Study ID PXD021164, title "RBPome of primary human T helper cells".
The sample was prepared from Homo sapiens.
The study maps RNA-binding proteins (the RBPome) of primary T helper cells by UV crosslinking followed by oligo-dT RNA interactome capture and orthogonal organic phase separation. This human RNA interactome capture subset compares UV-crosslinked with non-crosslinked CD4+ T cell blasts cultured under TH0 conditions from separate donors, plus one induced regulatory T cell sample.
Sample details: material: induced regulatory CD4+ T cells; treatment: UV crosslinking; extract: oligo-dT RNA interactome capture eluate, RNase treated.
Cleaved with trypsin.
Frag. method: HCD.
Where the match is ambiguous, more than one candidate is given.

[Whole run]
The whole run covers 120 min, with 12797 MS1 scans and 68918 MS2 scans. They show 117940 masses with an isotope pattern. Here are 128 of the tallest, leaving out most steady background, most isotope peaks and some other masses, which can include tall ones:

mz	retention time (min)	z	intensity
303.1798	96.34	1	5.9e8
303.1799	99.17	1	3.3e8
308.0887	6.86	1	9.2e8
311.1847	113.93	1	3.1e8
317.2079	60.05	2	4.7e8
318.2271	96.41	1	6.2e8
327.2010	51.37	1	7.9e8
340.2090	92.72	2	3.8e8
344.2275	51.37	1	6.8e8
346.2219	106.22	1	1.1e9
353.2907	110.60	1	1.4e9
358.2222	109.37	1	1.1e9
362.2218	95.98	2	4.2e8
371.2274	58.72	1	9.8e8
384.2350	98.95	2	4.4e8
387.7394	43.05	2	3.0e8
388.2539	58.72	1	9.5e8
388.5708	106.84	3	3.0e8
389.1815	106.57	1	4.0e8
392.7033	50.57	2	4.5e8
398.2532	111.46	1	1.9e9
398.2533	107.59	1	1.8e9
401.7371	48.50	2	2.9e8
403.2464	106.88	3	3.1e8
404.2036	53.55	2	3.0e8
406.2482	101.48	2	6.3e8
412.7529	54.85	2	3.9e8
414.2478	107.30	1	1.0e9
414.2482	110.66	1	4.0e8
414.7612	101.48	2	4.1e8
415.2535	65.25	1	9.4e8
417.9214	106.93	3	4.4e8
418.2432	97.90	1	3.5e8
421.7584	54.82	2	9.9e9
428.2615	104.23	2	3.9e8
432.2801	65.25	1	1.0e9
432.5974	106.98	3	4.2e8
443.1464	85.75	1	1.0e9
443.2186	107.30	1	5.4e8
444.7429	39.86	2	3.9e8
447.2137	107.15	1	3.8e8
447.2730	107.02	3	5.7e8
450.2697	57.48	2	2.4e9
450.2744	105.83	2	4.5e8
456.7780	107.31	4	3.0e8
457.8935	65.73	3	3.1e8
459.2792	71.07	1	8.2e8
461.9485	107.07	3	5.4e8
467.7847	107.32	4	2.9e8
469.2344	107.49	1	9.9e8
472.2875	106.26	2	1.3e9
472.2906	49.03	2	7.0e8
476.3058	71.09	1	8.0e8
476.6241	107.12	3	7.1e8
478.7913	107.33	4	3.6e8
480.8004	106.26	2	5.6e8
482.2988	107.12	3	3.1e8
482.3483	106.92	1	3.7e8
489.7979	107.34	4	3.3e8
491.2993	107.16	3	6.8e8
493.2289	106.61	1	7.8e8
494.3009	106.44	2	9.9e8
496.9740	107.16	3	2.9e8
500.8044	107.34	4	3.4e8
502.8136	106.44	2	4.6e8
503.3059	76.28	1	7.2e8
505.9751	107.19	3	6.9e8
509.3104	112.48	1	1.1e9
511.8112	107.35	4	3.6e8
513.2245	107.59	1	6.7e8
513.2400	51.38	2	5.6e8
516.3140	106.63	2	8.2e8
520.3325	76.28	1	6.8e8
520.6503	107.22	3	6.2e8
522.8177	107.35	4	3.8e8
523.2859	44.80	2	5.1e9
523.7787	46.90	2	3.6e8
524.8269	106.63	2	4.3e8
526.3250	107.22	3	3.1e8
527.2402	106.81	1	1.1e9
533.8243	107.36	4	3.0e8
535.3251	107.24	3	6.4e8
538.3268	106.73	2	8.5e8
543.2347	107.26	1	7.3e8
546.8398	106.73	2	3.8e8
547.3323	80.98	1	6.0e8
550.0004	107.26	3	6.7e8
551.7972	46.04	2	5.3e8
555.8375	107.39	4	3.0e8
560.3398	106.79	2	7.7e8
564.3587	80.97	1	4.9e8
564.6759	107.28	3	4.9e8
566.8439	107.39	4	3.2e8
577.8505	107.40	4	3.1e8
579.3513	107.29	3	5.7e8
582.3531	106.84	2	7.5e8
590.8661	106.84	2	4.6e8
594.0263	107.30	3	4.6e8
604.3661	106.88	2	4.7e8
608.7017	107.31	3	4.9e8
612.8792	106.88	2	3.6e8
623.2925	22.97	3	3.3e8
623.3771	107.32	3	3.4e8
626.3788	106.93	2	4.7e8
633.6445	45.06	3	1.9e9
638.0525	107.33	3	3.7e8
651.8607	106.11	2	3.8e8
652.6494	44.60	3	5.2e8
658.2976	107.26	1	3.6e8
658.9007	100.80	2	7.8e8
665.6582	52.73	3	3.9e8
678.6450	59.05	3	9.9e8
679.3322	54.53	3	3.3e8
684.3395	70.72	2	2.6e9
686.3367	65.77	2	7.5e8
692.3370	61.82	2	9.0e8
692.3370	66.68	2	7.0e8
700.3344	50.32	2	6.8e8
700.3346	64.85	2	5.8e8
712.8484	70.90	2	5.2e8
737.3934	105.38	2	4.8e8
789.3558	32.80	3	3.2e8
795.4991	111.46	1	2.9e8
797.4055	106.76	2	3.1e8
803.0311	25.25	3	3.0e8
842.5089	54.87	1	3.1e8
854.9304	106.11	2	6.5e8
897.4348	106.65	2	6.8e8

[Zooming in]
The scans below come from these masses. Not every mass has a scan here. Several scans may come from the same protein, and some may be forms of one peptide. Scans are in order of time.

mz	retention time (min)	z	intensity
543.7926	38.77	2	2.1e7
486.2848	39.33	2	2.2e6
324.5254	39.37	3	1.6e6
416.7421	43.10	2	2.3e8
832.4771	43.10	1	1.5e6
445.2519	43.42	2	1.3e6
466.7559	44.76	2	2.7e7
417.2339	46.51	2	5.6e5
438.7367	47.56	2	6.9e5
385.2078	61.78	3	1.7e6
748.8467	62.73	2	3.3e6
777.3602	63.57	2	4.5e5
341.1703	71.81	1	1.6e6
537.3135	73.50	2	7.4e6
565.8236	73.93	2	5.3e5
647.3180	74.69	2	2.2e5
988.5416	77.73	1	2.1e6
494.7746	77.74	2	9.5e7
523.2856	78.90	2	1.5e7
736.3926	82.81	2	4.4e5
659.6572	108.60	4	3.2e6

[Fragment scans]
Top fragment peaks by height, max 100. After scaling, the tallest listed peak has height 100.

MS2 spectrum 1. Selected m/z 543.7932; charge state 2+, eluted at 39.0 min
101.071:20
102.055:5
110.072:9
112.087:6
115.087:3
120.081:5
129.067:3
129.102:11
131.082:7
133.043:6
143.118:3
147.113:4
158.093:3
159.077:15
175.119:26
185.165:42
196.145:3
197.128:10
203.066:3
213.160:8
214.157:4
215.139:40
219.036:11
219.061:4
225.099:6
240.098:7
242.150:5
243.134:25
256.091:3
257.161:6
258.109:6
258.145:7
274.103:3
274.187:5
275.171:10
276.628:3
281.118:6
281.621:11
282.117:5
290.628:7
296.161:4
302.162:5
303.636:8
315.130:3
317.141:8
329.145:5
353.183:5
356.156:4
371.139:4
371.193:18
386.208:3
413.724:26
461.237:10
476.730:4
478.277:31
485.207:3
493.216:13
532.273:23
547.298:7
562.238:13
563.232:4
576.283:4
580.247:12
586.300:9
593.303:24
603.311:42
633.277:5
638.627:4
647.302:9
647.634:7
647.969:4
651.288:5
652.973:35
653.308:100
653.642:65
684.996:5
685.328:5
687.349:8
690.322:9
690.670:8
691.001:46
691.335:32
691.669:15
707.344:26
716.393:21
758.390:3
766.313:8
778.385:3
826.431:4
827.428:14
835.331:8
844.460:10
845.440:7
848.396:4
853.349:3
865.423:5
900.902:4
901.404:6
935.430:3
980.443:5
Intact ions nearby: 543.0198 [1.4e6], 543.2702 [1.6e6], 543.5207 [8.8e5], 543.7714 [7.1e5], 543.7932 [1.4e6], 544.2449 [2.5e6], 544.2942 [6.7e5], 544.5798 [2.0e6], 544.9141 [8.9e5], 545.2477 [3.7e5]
Proposed peptide: LEQIAAE(cam)QK (confidence 0.90)
From: RNA-binding protein Raly (RALY, Q9UKM9)
Ions assigned:
147.113	y1
275.171	y2
461.237	y3
532.273	y4
603.311	y5
302.162	y5^2
716.393	y6
844.460	y7
243.134	b2
371.193	b3
129.102	y1-18
257.161	y2-18
258.145	y2-17
827.428	y7-17
413.724	y7-18^2
353.183	b3-18
215.139	a2
329.145	int AAE(cam)
101.071	imm(Q)
102.055	imm(E)

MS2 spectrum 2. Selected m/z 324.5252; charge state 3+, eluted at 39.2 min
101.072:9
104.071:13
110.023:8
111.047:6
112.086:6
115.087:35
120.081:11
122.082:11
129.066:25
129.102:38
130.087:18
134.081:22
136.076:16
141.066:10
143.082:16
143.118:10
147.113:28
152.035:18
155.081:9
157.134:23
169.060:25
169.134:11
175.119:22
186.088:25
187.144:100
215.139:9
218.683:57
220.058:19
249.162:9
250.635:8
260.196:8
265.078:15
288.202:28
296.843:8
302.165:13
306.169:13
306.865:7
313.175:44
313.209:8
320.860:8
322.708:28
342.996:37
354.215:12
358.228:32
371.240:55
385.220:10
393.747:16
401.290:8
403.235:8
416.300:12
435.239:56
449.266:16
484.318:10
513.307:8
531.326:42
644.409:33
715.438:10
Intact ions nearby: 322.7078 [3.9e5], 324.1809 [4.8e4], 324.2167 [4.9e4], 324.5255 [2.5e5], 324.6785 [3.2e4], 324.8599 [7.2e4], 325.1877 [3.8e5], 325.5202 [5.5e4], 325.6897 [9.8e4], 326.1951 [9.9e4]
Proposed peptide: GQAALDRLK (confidence 0.99)
From: Large ribosomal subunit protein uL13 (RPL13A, P40429)
Ions assigned:
147.113	y1
260.196	y2
416.300	y3
531.326	y4
644.409	y5
322.708	y5^2
715.438	y6
358.228	y6^2
393.747	y7^2
186.088	b2
129.102	y1-18
130.087	y1-17
513.307	y4-18
449.266	y8-17^2
169.060	b2-17
385.220	int LDR
101.072	imm(Q)
112.086	imm(R-17)

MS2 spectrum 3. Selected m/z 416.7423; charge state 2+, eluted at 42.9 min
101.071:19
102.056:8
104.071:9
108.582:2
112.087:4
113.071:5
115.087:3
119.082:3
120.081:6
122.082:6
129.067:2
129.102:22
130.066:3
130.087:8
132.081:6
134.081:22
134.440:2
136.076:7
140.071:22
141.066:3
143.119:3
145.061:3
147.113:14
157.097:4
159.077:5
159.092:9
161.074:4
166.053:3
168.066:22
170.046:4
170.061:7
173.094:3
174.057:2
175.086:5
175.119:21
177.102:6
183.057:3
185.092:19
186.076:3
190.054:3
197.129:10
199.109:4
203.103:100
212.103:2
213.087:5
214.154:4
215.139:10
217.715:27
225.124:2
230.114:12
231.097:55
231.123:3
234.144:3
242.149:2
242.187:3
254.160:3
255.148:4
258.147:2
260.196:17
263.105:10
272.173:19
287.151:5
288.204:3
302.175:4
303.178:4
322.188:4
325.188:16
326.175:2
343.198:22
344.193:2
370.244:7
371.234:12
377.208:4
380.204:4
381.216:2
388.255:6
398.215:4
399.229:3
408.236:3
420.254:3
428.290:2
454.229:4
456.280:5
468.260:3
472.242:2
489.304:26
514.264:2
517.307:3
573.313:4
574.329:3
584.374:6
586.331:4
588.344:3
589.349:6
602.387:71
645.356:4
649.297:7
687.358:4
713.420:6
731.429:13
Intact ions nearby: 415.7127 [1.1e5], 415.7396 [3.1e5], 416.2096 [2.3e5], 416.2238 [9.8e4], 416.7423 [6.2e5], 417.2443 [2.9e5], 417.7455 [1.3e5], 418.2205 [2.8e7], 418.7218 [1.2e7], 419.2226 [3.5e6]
Proposed peptide: TELTQIK (confidence 0.99)
From: RNA-binding protein Raly (RALY, Q9UKM9)
Ions assigned:
147.113	y1
260.196	y2
388.255	y3
489.304	y4
602.387	y5
731.429	y6
231.097	b2
129.102	y1-18
130.087	y1-17
242.187	y2-18
370.244	y3-18
584.374	y5-18
713.420	y6-18
213.087	b2-18
326.175	b3-18
203.103	a2
325.188	int LTQ-18
343.198	int LTQ
456.280	int LTQI
472.242	int ELTQ
101.071	imm(Q)
102.056	imm(E)

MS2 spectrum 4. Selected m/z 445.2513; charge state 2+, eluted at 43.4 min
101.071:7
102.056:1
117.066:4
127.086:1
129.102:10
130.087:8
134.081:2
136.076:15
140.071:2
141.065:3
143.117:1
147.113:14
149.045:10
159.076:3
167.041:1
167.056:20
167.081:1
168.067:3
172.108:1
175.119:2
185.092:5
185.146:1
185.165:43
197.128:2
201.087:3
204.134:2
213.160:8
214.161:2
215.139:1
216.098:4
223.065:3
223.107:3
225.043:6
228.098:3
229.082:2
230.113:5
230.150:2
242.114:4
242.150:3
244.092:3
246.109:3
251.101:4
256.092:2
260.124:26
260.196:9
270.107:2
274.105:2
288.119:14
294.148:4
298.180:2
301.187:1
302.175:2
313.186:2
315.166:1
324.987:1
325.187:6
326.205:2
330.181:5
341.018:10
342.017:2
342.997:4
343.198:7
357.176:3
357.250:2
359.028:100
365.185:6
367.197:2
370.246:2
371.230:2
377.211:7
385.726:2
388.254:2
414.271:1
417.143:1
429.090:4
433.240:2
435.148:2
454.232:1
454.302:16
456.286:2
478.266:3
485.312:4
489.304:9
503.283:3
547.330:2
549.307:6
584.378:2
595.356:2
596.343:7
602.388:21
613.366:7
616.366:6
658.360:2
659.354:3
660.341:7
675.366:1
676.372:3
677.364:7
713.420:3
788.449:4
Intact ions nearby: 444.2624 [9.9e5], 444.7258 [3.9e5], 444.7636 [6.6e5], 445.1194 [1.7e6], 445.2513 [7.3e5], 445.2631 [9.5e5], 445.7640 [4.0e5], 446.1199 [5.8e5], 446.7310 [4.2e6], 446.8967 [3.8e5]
Compared with scan 3, this peptide measures about 57.02 Da heavier. The peaks in common include that scan's y1, y2, y3, y4 and y5. Shifted by that mass: that scan's b2 to 288.119.
Proposed peptide: (cam)-TELTQIK (confidence 0.75); else TE(cam)LTQIK (confidence 0.10)
The site of the modification is ambiguous.
From: RNA-binding protein Raly (RALY, Q9UKM9)
Ions assigned, taking the likeliest candidate:
147.113	y1
260.196	y2
388.254	y3
489.304	y4
602.388	y5
159.076	b1
288.119	b2
129.102	y1-18
130.087	y1-17
370.246	y3-18
371.230	y3-17
584.378	y5-18
713.420	y6-18
270.107	b2-18
260.124	a2
101.071	imm(Q)
102.056	imm(E)

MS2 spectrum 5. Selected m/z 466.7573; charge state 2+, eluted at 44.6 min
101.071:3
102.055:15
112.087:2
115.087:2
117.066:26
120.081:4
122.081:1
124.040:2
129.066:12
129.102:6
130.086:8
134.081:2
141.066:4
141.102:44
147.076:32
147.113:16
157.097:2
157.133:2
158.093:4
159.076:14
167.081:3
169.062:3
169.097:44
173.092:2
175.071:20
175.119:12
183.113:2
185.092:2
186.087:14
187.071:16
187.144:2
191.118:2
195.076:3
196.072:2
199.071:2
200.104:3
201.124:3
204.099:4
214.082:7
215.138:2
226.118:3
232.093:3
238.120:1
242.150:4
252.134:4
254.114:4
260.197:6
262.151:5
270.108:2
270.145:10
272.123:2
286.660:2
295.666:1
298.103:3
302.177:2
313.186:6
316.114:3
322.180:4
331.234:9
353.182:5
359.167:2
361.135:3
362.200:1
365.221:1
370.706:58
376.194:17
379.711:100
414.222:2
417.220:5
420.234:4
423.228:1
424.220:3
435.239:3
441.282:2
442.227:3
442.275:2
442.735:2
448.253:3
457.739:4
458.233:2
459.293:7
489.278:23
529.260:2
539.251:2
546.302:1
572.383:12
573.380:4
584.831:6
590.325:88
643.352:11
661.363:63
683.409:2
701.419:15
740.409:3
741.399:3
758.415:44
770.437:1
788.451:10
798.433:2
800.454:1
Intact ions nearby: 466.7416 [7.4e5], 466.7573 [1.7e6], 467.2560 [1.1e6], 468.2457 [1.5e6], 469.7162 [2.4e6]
Proposed peptide: (cam)-SSELQAIK (confidence 0.40)
From: RNA-binding protein Raly (RALY, Q9UKM9), if the peptide is right
Ions assigned:
147.113	y1
260.197	y2
331.234	y3
459.293	y4
701.419	y6
788.451	y7
232.093	b2
361.135	b3
129.102	y1-18
130.086	y1-17
441.282	y4-18
683.409	y6-18
770.437	y7-18
214.082	b2-18
117.066	a1
204.099	a2
101.071	imm(Q)
102.055	imm(E)

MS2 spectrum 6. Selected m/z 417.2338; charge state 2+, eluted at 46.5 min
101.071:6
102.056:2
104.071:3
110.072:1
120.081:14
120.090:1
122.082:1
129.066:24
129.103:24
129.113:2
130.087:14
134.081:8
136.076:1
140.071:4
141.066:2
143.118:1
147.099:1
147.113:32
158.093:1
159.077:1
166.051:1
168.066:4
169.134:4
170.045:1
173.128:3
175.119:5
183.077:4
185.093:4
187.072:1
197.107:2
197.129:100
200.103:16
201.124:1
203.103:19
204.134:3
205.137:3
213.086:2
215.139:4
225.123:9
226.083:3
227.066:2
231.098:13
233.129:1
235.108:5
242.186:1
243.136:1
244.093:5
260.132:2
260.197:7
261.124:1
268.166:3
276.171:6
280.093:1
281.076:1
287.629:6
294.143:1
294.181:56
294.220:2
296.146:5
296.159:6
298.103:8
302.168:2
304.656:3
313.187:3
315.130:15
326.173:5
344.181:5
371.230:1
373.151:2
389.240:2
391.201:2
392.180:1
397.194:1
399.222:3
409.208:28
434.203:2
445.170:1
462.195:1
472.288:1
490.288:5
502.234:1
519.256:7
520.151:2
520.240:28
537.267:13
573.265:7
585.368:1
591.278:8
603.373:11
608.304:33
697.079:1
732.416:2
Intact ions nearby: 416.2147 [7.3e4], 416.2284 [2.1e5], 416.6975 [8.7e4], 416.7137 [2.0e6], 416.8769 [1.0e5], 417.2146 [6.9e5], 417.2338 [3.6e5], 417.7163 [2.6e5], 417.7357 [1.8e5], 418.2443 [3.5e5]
Relative to scan 3, this peptide measures about 0.98 Da heavier. The peaks in common include that scan's b2, y1 and y2. Moved by the same mass: scan 3's y3 to 389.240, y4 to 490.288, y5 to 603.373, y6 to 732.416.
Proposed peptide: TELTQ(deam)IK (confidence 0.99)
From: RNA-binding protein Raly (RALY, Q9UKM9)
Ions assigned:
147.113	y1
260.197	y2
389.240	y3
490.288	y4
603.373	y5
732.416	y6
231.098	b2
344.181	b3
129.103	y1-18
130.087	y1-17
242.186	y2-18
371.230	y3-18
213.086	b2-18
326.173	b3-18
203.103	a2
102.056	imm(E)

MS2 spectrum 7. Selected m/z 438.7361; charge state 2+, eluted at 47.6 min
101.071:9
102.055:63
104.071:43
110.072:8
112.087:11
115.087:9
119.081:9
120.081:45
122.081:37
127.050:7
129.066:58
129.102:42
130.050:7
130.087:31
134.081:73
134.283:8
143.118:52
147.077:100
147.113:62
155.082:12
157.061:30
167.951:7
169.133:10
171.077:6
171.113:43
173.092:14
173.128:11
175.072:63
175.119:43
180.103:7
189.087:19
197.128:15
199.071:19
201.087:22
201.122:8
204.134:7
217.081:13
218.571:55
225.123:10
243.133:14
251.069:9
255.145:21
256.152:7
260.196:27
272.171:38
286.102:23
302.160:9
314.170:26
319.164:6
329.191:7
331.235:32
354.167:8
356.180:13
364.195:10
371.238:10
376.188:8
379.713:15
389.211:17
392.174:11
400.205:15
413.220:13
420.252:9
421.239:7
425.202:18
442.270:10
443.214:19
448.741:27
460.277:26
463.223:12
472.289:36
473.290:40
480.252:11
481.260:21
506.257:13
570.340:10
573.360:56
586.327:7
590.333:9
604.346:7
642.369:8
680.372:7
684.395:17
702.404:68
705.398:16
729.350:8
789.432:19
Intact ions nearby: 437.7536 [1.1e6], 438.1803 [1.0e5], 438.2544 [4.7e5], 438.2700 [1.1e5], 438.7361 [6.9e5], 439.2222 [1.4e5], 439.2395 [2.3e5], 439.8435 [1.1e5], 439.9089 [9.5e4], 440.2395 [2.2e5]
Proposed peptide: SSELQ(deam)AIK (confidence 0.99)
From: RNA-binding protein Raly (RALY, Q9UKM9)
Ions assigned:
147.113	y1
260.196	y2
331.235	y3
460.277	y4
573.360	y5
702.404	y6
789.432	y7
175.072	b2
129.102	y1-18
130.087	y1-17
684.395	y6-18
157.061	b2-18
286.102	b3-18
147.077	a2
314.170	int LQ(deam)A
443.214	int ELQ(deam)A
102.055	imm(E)

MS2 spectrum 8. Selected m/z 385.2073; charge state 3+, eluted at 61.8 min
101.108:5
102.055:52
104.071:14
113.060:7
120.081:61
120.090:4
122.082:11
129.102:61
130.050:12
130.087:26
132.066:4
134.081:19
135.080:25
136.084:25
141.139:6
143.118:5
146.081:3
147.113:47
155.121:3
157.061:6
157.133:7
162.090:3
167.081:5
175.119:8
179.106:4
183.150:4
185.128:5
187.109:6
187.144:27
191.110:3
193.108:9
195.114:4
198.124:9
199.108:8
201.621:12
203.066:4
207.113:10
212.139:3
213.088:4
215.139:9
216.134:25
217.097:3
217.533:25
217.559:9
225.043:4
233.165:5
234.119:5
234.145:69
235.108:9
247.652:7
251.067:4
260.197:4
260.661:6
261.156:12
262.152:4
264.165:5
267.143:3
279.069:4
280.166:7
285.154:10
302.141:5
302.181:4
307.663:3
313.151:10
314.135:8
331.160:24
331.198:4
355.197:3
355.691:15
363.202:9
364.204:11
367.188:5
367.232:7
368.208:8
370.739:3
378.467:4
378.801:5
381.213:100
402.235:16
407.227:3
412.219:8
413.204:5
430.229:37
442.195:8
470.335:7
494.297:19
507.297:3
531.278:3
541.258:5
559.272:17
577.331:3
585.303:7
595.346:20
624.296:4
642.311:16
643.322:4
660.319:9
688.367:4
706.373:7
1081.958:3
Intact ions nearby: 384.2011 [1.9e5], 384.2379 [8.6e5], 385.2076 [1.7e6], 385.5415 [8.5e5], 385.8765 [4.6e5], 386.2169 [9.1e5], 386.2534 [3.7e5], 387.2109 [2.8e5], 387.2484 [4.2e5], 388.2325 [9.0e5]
Proposed peptide: KSDVETIFSK (confidence 0.99)
From: RNA-binding protein Raly (RALY, Q9UKM9)
Ions assigned:
147.113	y1
234.145	y2
381.213	y3
191.110	y3^2
494.297	y4
247.652	y4^2
595.346	y5
216.134	b2
331.160	b3
430.229	b4
559.272	b5
660.319	b6
129.102	y1-18
130.087	y1-17
363.202	y3-18
577.331	y5-18
706.373	y6-18
198.124	b2-18
199.108	b2-17
313.151	b3-18
314.135	b3-17
412.219	b4-18
413.204	b4-17
541.258	b5-18
642.311	b6-18
101.108	a1
402.235	a4
531.278	a5
187.144	int TI-28
203.066	int SD
207.113	int FS-28
215.139	int TI
217.097	int FS-18
235.108	int FS
102.055	imm(E)
120.081	imm(F)

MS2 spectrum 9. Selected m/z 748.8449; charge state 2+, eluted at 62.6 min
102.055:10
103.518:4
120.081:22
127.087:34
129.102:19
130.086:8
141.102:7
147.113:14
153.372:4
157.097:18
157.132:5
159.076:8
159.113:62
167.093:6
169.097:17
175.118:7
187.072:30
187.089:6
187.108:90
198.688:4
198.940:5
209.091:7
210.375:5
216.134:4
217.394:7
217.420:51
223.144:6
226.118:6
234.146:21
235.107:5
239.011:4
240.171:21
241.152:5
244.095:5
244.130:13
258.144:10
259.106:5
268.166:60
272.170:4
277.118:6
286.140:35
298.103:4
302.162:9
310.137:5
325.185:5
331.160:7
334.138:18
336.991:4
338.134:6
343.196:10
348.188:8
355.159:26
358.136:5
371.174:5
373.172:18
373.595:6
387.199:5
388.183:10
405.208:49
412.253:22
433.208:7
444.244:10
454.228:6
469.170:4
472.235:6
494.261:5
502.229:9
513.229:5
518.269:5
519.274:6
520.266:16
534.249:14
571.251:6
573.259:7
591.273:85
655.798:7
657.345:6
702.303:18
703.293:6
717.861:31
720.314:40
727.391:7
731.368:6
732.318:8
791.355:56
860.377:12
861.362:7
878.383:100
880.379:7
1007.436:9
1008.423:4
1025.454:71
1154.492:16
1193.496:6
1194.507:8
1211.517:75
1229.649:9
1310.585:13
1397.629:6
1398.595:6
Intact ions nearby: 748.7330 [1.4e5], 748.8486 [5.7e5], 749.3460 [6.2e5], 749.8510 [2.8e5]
Proposed peptide: VSVGEFSAEGEGNSK (confidence 0.99)
From: Double-stranded RNA-binding protein Staufen homolog 2 (STAU2, Q9NUL3)
Ions assigned:
147.113	y1
234.146	y2
348.188	y3
405.208	y4
534.249	y5
591.273	y6
720.314	y7
791.355	y8
878.383	y9
1025.454	y10
513.229	y10^2
1154.492	y11
1211.517	y12
1310.585	y13
655.798	y13^2
1397.629	y14
187.108	b2
343.196	b4
472.235	b5
129.102	y1-18
130.086	y1-17
216.134	y2-18
331.160	y3-17
387.199	y4-18
388.183	y4-17
573.259	y6-18
702.303	y7-18
703.293	y7-17
860.377	y9-18
861.362	y9-17
1007.436	y10-18
1008.423	y10-17
1193.496	y12-18
169.097	b2-18
268.166	b3-18
325.185	b4-18
454.228	b5-18
159.113	a2
444.244	a5
157.097	int VG
159.076	int SA
187.072	int GE
226.118	int SVG-18
235.107	int FS
244.095	int GEG
244.130	int SVG
259.106	int GNS
277.118	int EF
286.140	int VGE
334.138	int GEF
358.136	int GEGN
373.172	int SVGE
433.208	int VGEF
102.055	imm(E)
120.081	imm(F)
1194.507	y12-18 isotope

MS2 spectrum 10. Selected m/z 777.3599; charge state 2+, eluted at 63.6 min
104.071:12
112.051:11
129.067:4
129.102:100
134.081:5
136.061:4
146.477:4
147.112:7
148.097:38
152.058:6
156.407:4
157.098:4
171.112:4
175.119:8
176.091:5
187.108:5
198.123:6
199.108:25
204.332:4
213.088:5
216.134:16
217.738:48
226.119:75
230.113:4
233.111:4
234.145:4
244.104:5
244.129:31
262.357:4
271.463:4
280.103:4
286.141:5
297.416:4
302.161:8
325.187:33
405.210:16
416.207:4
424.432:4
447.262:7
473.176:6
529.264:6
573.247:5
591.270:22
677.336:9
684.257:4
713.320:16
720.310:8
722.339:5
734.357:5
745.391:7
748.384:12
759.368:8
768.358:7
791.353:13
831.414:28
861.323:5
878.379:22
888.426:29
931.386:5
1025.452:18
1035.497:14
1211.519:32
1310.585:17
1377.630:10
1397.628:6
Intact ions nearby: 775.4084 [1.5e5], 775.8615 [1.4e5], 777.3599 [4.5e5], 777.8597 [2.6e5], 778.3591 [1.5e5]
Compared with scan 9, this peptide measures about 57.03 Da heavier. Shared peaks include scan 9's y6, y7, y8, y9, y10, y12, y13 and y14. Moved by the same mass: that scan's b5 to 529.264.
Proposed peptide: (cam)-VSVGEFSAEGEGNSK (confidence 0.85)
From: Double-stranded RNA-binding protein Staufen homolog 2 (STAU2, Q9NUL3)
Ions assigned:
147.112	y1
234.145	y2
405.210	y4
591.270	y6
720.310	y7
791.353	y8
878.379	y9
1025.452	y10
1211.519	y12
1310.585	y13
1397.628	y14
157.098	b1
244.129	b2
529.264	b5
226.119	b2-18
325.187	b3-18
129.102	a1
216.134	a2
768.358	parent-18^2
187.108	int SV
286.141	int VGE

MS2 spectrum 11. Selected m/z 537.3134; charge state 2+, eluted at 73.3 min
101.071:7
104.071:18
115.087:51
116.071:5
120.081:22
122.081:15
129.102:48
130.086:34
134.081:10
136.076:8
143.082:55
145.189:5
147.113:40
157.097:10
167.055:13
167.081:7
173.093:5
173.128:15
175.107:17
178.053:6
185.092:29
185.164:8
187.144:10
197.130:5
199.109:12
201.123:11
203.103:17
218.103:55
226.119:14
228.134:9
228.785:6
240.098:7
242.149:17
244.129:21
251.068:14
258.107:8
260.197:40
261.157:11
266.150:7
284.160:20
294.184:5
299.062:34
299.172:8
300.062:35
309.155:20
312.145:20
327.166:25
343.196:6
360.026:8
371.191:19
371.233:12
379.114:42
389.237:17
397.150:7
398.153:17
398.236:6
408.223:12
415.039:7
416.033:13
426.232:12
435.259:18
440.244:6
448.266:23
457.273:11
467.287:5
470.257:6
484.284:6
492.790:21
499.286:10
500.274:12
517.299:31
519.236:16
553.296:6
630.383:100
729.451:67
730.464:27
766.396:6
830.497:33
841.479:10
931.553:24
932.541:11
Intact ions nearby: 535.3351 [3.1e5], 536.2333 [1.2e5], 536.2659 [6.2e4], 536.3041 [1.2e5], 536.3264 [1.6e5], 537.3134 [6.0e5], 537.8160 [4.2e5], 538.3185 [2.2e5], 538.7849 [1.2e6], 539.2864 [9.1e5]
Proposed peptide: AATTVLQELK (confidence 0.99)
From: Double-stranded RNA-binding protein Staufen homolog 2 (STAU2, Q9NUL3)
Ions assigned:
147.113	y1
260.197	y2
389.237	y3
517.299	y4
630.383	y5
729.451	y6
830.497	y7
931.553	y8
143.082	b2
244.129	b3
129.102	y1-18
130.086	y1-17
371.233	y3-18
499.286	y4-18
500.274	y4-17
457.273	y8-18^2
492.790	y9-18^2
226.119	b3-18
327.166	b4-18
426.232	b5-18
115.087	a2
173.093	int AT
173.128	int TV-28
175.107	int TT-28
185.092	int TT-18
201.123	int TV
203.103	int TT
240.098	int QE-18
242.149	int LQ
258.107	int QE
371.191	int LQE
101.071	imm(Q)

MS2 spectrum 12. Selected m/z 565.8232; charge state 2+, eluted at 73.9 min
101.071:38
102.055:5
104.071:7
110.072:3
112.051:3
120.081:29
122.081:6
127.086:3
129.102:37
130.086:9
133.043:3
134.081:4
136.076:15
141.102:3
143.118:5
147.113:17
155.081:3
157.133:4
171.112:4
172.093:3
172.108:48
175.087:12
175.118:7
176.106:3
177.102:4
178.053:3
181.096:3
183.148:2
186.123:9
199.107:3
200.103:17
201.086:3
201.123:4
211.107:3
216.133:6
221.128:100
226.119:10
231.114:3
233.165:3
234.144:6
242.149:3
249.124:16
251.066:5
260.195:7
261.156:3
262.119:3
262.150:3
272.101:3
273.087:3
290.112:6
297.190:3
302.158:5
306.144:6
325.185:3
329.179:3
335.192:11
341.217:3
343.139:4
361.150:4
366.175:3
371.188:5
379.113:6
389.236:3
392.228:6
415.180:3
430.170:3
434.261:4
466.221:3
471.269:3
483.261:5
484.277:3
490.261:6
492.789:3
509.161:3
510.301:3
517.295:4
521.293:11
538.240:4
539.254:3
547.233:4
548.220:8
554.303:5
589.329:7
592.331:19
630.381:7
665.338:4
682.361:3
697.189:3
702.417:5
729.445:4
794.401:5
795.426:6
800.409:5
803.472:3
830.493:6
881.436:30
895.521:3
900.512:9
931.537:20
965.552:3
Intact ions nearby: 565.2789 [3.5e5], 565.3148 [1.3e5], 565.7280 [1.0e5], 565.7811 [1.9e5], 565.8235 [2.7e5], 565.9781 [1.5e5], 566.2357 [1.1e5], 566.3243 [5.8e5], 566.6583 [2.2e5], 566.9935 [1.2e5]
Against scan 11, this peptide measures about 57.02 Da heavier. Recurring here: scan 11's y1, y2, y3, y4, y5, y6, y7 and y8. Shifted by that mass: that scan's b2 to 200.103.
Proposed peptide: (cam)-AATTVLQELK (confidence 0.70)
From: Double-stranded RNA-binding protein Staufen homolog 2 (STAU2, Q9NUL3), if the peptide is right
Ions assigned:
147.113	y1
260.195	y2
389.236	y3
517.295	y4
630.381	y5
729.445	y6
830.493	y7
931.537	y8
200.103	b2
129.102	y1-18
130.086	y1-17
492.789	y9-18^2
101.071	a1
172.108	a2
341.217	int VLQ
371.188	int LQE
484.277	int LQEL
102.055	imm(E)

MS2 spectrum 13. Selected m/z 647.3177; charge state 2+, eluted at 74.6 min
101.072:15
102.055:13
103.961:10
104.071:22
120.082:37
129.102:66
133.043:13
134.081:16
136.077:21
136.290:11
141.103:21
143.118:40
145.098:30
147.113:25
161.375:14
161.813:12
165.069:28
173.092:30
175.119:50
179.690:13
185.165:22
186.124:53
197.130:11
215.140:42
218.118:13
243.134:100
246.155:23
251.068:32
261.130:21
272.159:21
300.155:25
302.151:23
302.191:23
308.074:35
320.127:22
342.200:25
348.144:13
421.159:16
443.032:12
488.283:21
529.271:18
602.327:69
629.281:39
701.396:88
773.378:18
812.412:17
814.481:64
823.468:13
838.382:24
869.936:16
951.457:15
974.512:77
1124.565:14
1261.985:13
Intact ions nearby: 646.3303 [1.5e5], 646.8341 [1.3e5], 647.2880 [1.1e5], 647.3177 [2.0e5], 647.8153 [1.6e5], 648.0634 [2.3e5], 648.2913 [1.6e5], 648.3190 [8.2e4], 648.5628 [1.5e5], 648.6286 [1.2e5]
Proposed peptide: TAM(ox)C(cam)LVNELAR (confidence 0.99)
From: Double-stranded RNA-binding protein Staufen homolog 2 (STAU2, Q9NUL3)
Ions assigned:
175.119	y1
246.155	y2
488.283	y4
602.327	y5
701.396	y6
814.481	y7
974.512	y8
173.092	b2
320.127	b3
342.200	y6-18^2
145.098	a2
421.159	int M(ox)C(cam)L
102.055	imm(E)
133.043	imm(C(cam))

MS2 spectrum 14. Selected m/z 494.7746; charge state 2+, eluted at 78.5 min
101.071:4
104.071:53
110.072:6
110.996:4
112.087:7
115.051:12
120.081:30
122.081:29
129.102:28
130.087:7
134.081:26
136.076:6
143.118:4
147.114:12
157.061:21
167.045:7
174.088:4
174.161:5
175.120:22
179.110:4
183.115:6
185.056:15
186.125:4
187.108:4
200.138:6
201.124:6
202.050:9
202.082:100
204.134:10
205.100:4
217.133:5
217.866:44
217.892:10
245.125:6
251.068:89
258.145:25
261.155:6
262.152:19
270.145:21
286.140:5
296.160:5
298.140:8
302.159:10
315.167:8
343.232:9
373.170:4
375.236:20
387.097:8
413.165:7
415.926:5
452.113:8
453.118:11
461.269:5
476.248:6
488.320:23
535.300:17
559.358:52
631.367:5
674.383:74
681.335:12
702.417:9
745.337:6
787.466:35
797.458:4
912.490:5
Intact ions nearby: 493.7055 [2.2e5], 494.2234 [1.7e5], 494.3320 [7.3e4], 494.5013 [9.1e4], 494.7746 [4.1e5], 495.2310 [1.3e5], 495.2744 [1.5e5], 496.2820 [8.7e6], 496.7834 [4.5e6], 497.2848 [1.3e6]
Proposed peptide: SNIDALLSR (confidence 0.99)
From: RNA-binding protein Raly (RALY, Q9UKM9)
Ions assigned:
175.120	y1
262.152	y2
375.236	y3
488.320	y4
559.358	y5
674.383	y6
787.466	y7
202.082	b2
315.167	b3
245.125	y2-17
185.056	b2-17
298.140	b3-17
413.165	b4-17
174.088	a2
112.087	imm(R-17)

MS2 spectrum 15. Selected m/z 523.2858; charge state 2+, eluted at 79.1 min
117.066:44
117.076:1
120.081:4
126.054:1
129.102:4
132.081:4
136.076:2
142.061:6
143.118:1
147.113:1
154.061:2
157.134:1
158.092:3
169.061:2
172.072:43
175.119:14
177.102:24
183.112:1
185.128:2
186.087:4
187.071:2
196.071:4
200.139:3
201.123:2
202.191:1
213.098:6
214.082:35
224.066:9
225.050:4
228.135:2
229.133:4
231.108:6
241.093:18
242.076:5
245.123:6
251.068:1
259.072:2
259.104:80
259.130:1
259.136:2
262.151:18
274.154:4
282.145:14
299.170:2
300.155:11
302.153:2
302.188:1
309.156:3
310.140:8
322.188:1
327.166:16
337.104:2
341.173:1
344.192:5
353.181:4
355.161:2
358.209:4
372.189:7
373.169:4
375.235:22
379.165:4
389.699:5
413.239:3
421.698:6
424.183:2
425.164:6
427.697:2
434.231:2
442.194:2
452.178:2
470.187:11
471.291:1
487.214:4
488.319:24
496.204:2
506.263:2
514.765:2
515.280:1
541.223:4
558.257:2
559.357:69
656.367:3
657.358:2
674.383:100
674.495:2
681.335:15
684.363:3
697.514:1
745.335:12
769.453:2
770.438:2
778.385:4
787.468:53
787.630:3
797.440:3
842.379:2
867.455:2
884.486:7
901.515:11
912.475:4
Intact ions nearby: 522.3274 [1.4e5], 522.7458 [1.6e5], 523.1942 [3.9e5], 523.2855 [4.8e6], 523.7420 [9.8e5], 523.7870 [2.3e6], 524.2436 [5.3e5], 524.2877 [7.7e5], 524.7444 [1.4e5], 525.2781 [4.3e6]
Relative to scan 14, the neutral mass is about 57.02 Da heavier. Recurring here: scan 14's y1, y2, y3, y4, y5, y6 and y7. Shifted by that mass: that scan's b2 to 259.104, b3 to 372.189.
Proposed peptide: (cam)-SNIDALLSR (confidence 0.80)
From: RNA-binding protein Raly (RALY, Q9UKM9), if the peptide is right
Ions assigned:
175.119	y1
262.151	y2
375.235	y3
488.319	y4
559.357	y5
674.383	y6
787.468	y7
901.515	y8
259.104	b2
372.189	b3
487.214	b4
558.257	b5
158.092	y1-17
245.123	y2-17
358.209	y3-17
471.291	y4-17
656.367	y6-18
657.358	y6-17
769.453	y7-18
770.438	y7-17
884.486	y8-17
241.093	b2-18
242.076	b2-17
355.161	b3-17
470.187	b4-17
541.223	b5-17
117.066	a1
231.108	a2
344.192	a3
157.134	int AL-28
183.112	int LS-18
185.128	int AL
187.071	int DA
200.139	int NI-28
201.123	int LS
228.135	int NI
300.155	int IDA
413.239	int IDAL

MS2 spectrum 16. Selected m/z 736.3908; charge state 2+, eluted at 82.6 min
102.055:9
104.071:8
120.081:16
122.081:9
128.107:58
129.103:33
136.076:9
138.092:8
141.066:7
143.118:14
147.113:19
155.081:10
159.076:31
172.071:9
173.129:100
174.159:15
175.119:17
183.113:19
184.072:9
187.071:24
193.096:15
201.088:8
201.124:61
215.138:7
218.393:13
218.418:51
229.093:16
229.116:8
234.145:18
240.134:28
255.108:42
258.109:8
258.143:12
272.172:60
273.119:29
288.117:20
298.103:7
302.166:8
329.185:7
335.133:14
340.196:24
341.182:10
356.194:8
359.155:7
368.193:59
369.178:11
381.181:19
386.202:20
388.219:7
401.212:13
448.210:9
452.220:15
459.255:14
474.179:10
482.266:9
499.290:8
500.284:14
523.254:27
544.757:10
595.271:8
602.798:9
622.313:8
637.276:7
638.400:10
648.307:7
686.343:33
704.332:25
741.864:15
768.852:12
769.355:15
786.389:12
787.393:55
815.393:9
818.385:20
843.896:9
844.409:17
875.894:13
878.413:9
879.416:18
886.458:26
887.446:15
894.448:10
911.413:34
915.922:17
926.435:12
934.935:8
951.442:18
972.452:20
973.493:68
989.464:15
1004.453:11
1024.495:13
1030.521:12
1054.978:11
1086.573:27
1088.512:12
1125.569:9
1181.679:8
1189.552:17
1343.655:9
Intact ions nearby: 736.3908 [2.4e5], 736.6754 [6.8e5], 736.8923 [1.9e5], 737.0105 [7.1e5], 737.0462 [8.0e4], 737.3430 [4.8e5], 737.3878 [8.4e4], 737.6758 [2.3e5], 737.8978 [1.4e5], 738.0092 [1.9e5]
Proposed peptide: (cam)-GGTLLSVTGEVEPR (confidence 0.70)
From: Cleavage stimulation factor subunit 2 (CSTF2, P33240) (or a close relative), if the peptide is right
Ions assigned:
175.119	y1
272.172	y2
401.212	y3
500.284	y4
686.343	y6
787.393	y7
886.458	y8
973.493	y9
1086.573	y10
172.071	b2
273.119	b3
386.202	b4
499.290	b5
482.266	y4-18
255.108	b3-18
368.193	b4-18
240.134	int VTG-18
258.143	int VTG
288.117	int TGE
102.055	imm(E)

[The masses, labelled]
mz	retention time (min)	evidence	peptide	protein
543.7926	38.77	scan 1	LEQIAAE(cam)QK	RALY
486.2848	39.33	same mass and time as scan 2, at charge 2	GQAALDRLK	RPL13A
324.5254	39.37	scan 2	GQAALDRLK	RPL13A
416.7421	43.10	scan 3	TELTQIK	RALY
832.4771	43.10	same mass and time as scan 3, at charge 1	TELTQIK	RALY
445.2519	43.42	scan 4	(cam)-TELTQIK (site uncertain)	RALY
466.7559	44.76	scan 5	(cam)-SSELQAIK (only a guess)	RALY, if the peptide is right
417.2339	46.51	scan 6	TELTQ(deam)IK	RALY
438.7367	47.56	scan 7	SSELQ(deam)AIK	RALY
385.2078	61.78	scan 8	KSDVETIFSK	RALY
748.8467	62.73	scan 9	VSVGEFSAEGEGNSK	STAU2
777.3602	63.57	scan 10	(cam)-VSVGEFSAEGEGNSK	STAU2
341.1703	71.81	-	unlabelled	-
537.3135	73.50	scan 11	AATTVLQELK	STAU2
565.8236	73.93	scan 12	(cam)-AATTVLQELK (uncertain)	STAU2, if the peptide is right
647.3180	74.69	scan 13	TAM(ox)C(cam)LVNELAR	STAU2
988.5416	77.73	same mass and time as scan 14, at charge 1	SNIDALLSR	RALY
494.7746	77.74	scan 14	SNIDALLSR	RALY
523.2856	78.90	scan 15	(cam)-SNIDALLSR (uncertain)	RALY, if the peptide is right
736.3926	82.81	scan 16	(cam)-GGTLLSVTGEVEPR (uncertain)	CSTF2 (or a close relative), if the peptide is right
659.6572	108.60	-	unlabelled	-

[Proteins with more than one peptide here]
- Scans 1, 3, 4, 6, 7, 8 and 14: 5 peptides of RNA-binding protein Raly (RALY, Q9UKM9). These scans cover residues 35-44 and 184-216 of its 306 residues. Scans 5 and 15 may belong here too.
- Scans 9, 10, 11 and 13: 3 peptides of Double-stranded RNA-binding protein Staufen homolog 2 (STAU2, Q9NUL3). These scans cover residues 8-18, 243-257 and 264-273 of its 570 residues. Scan 12 may belong here too.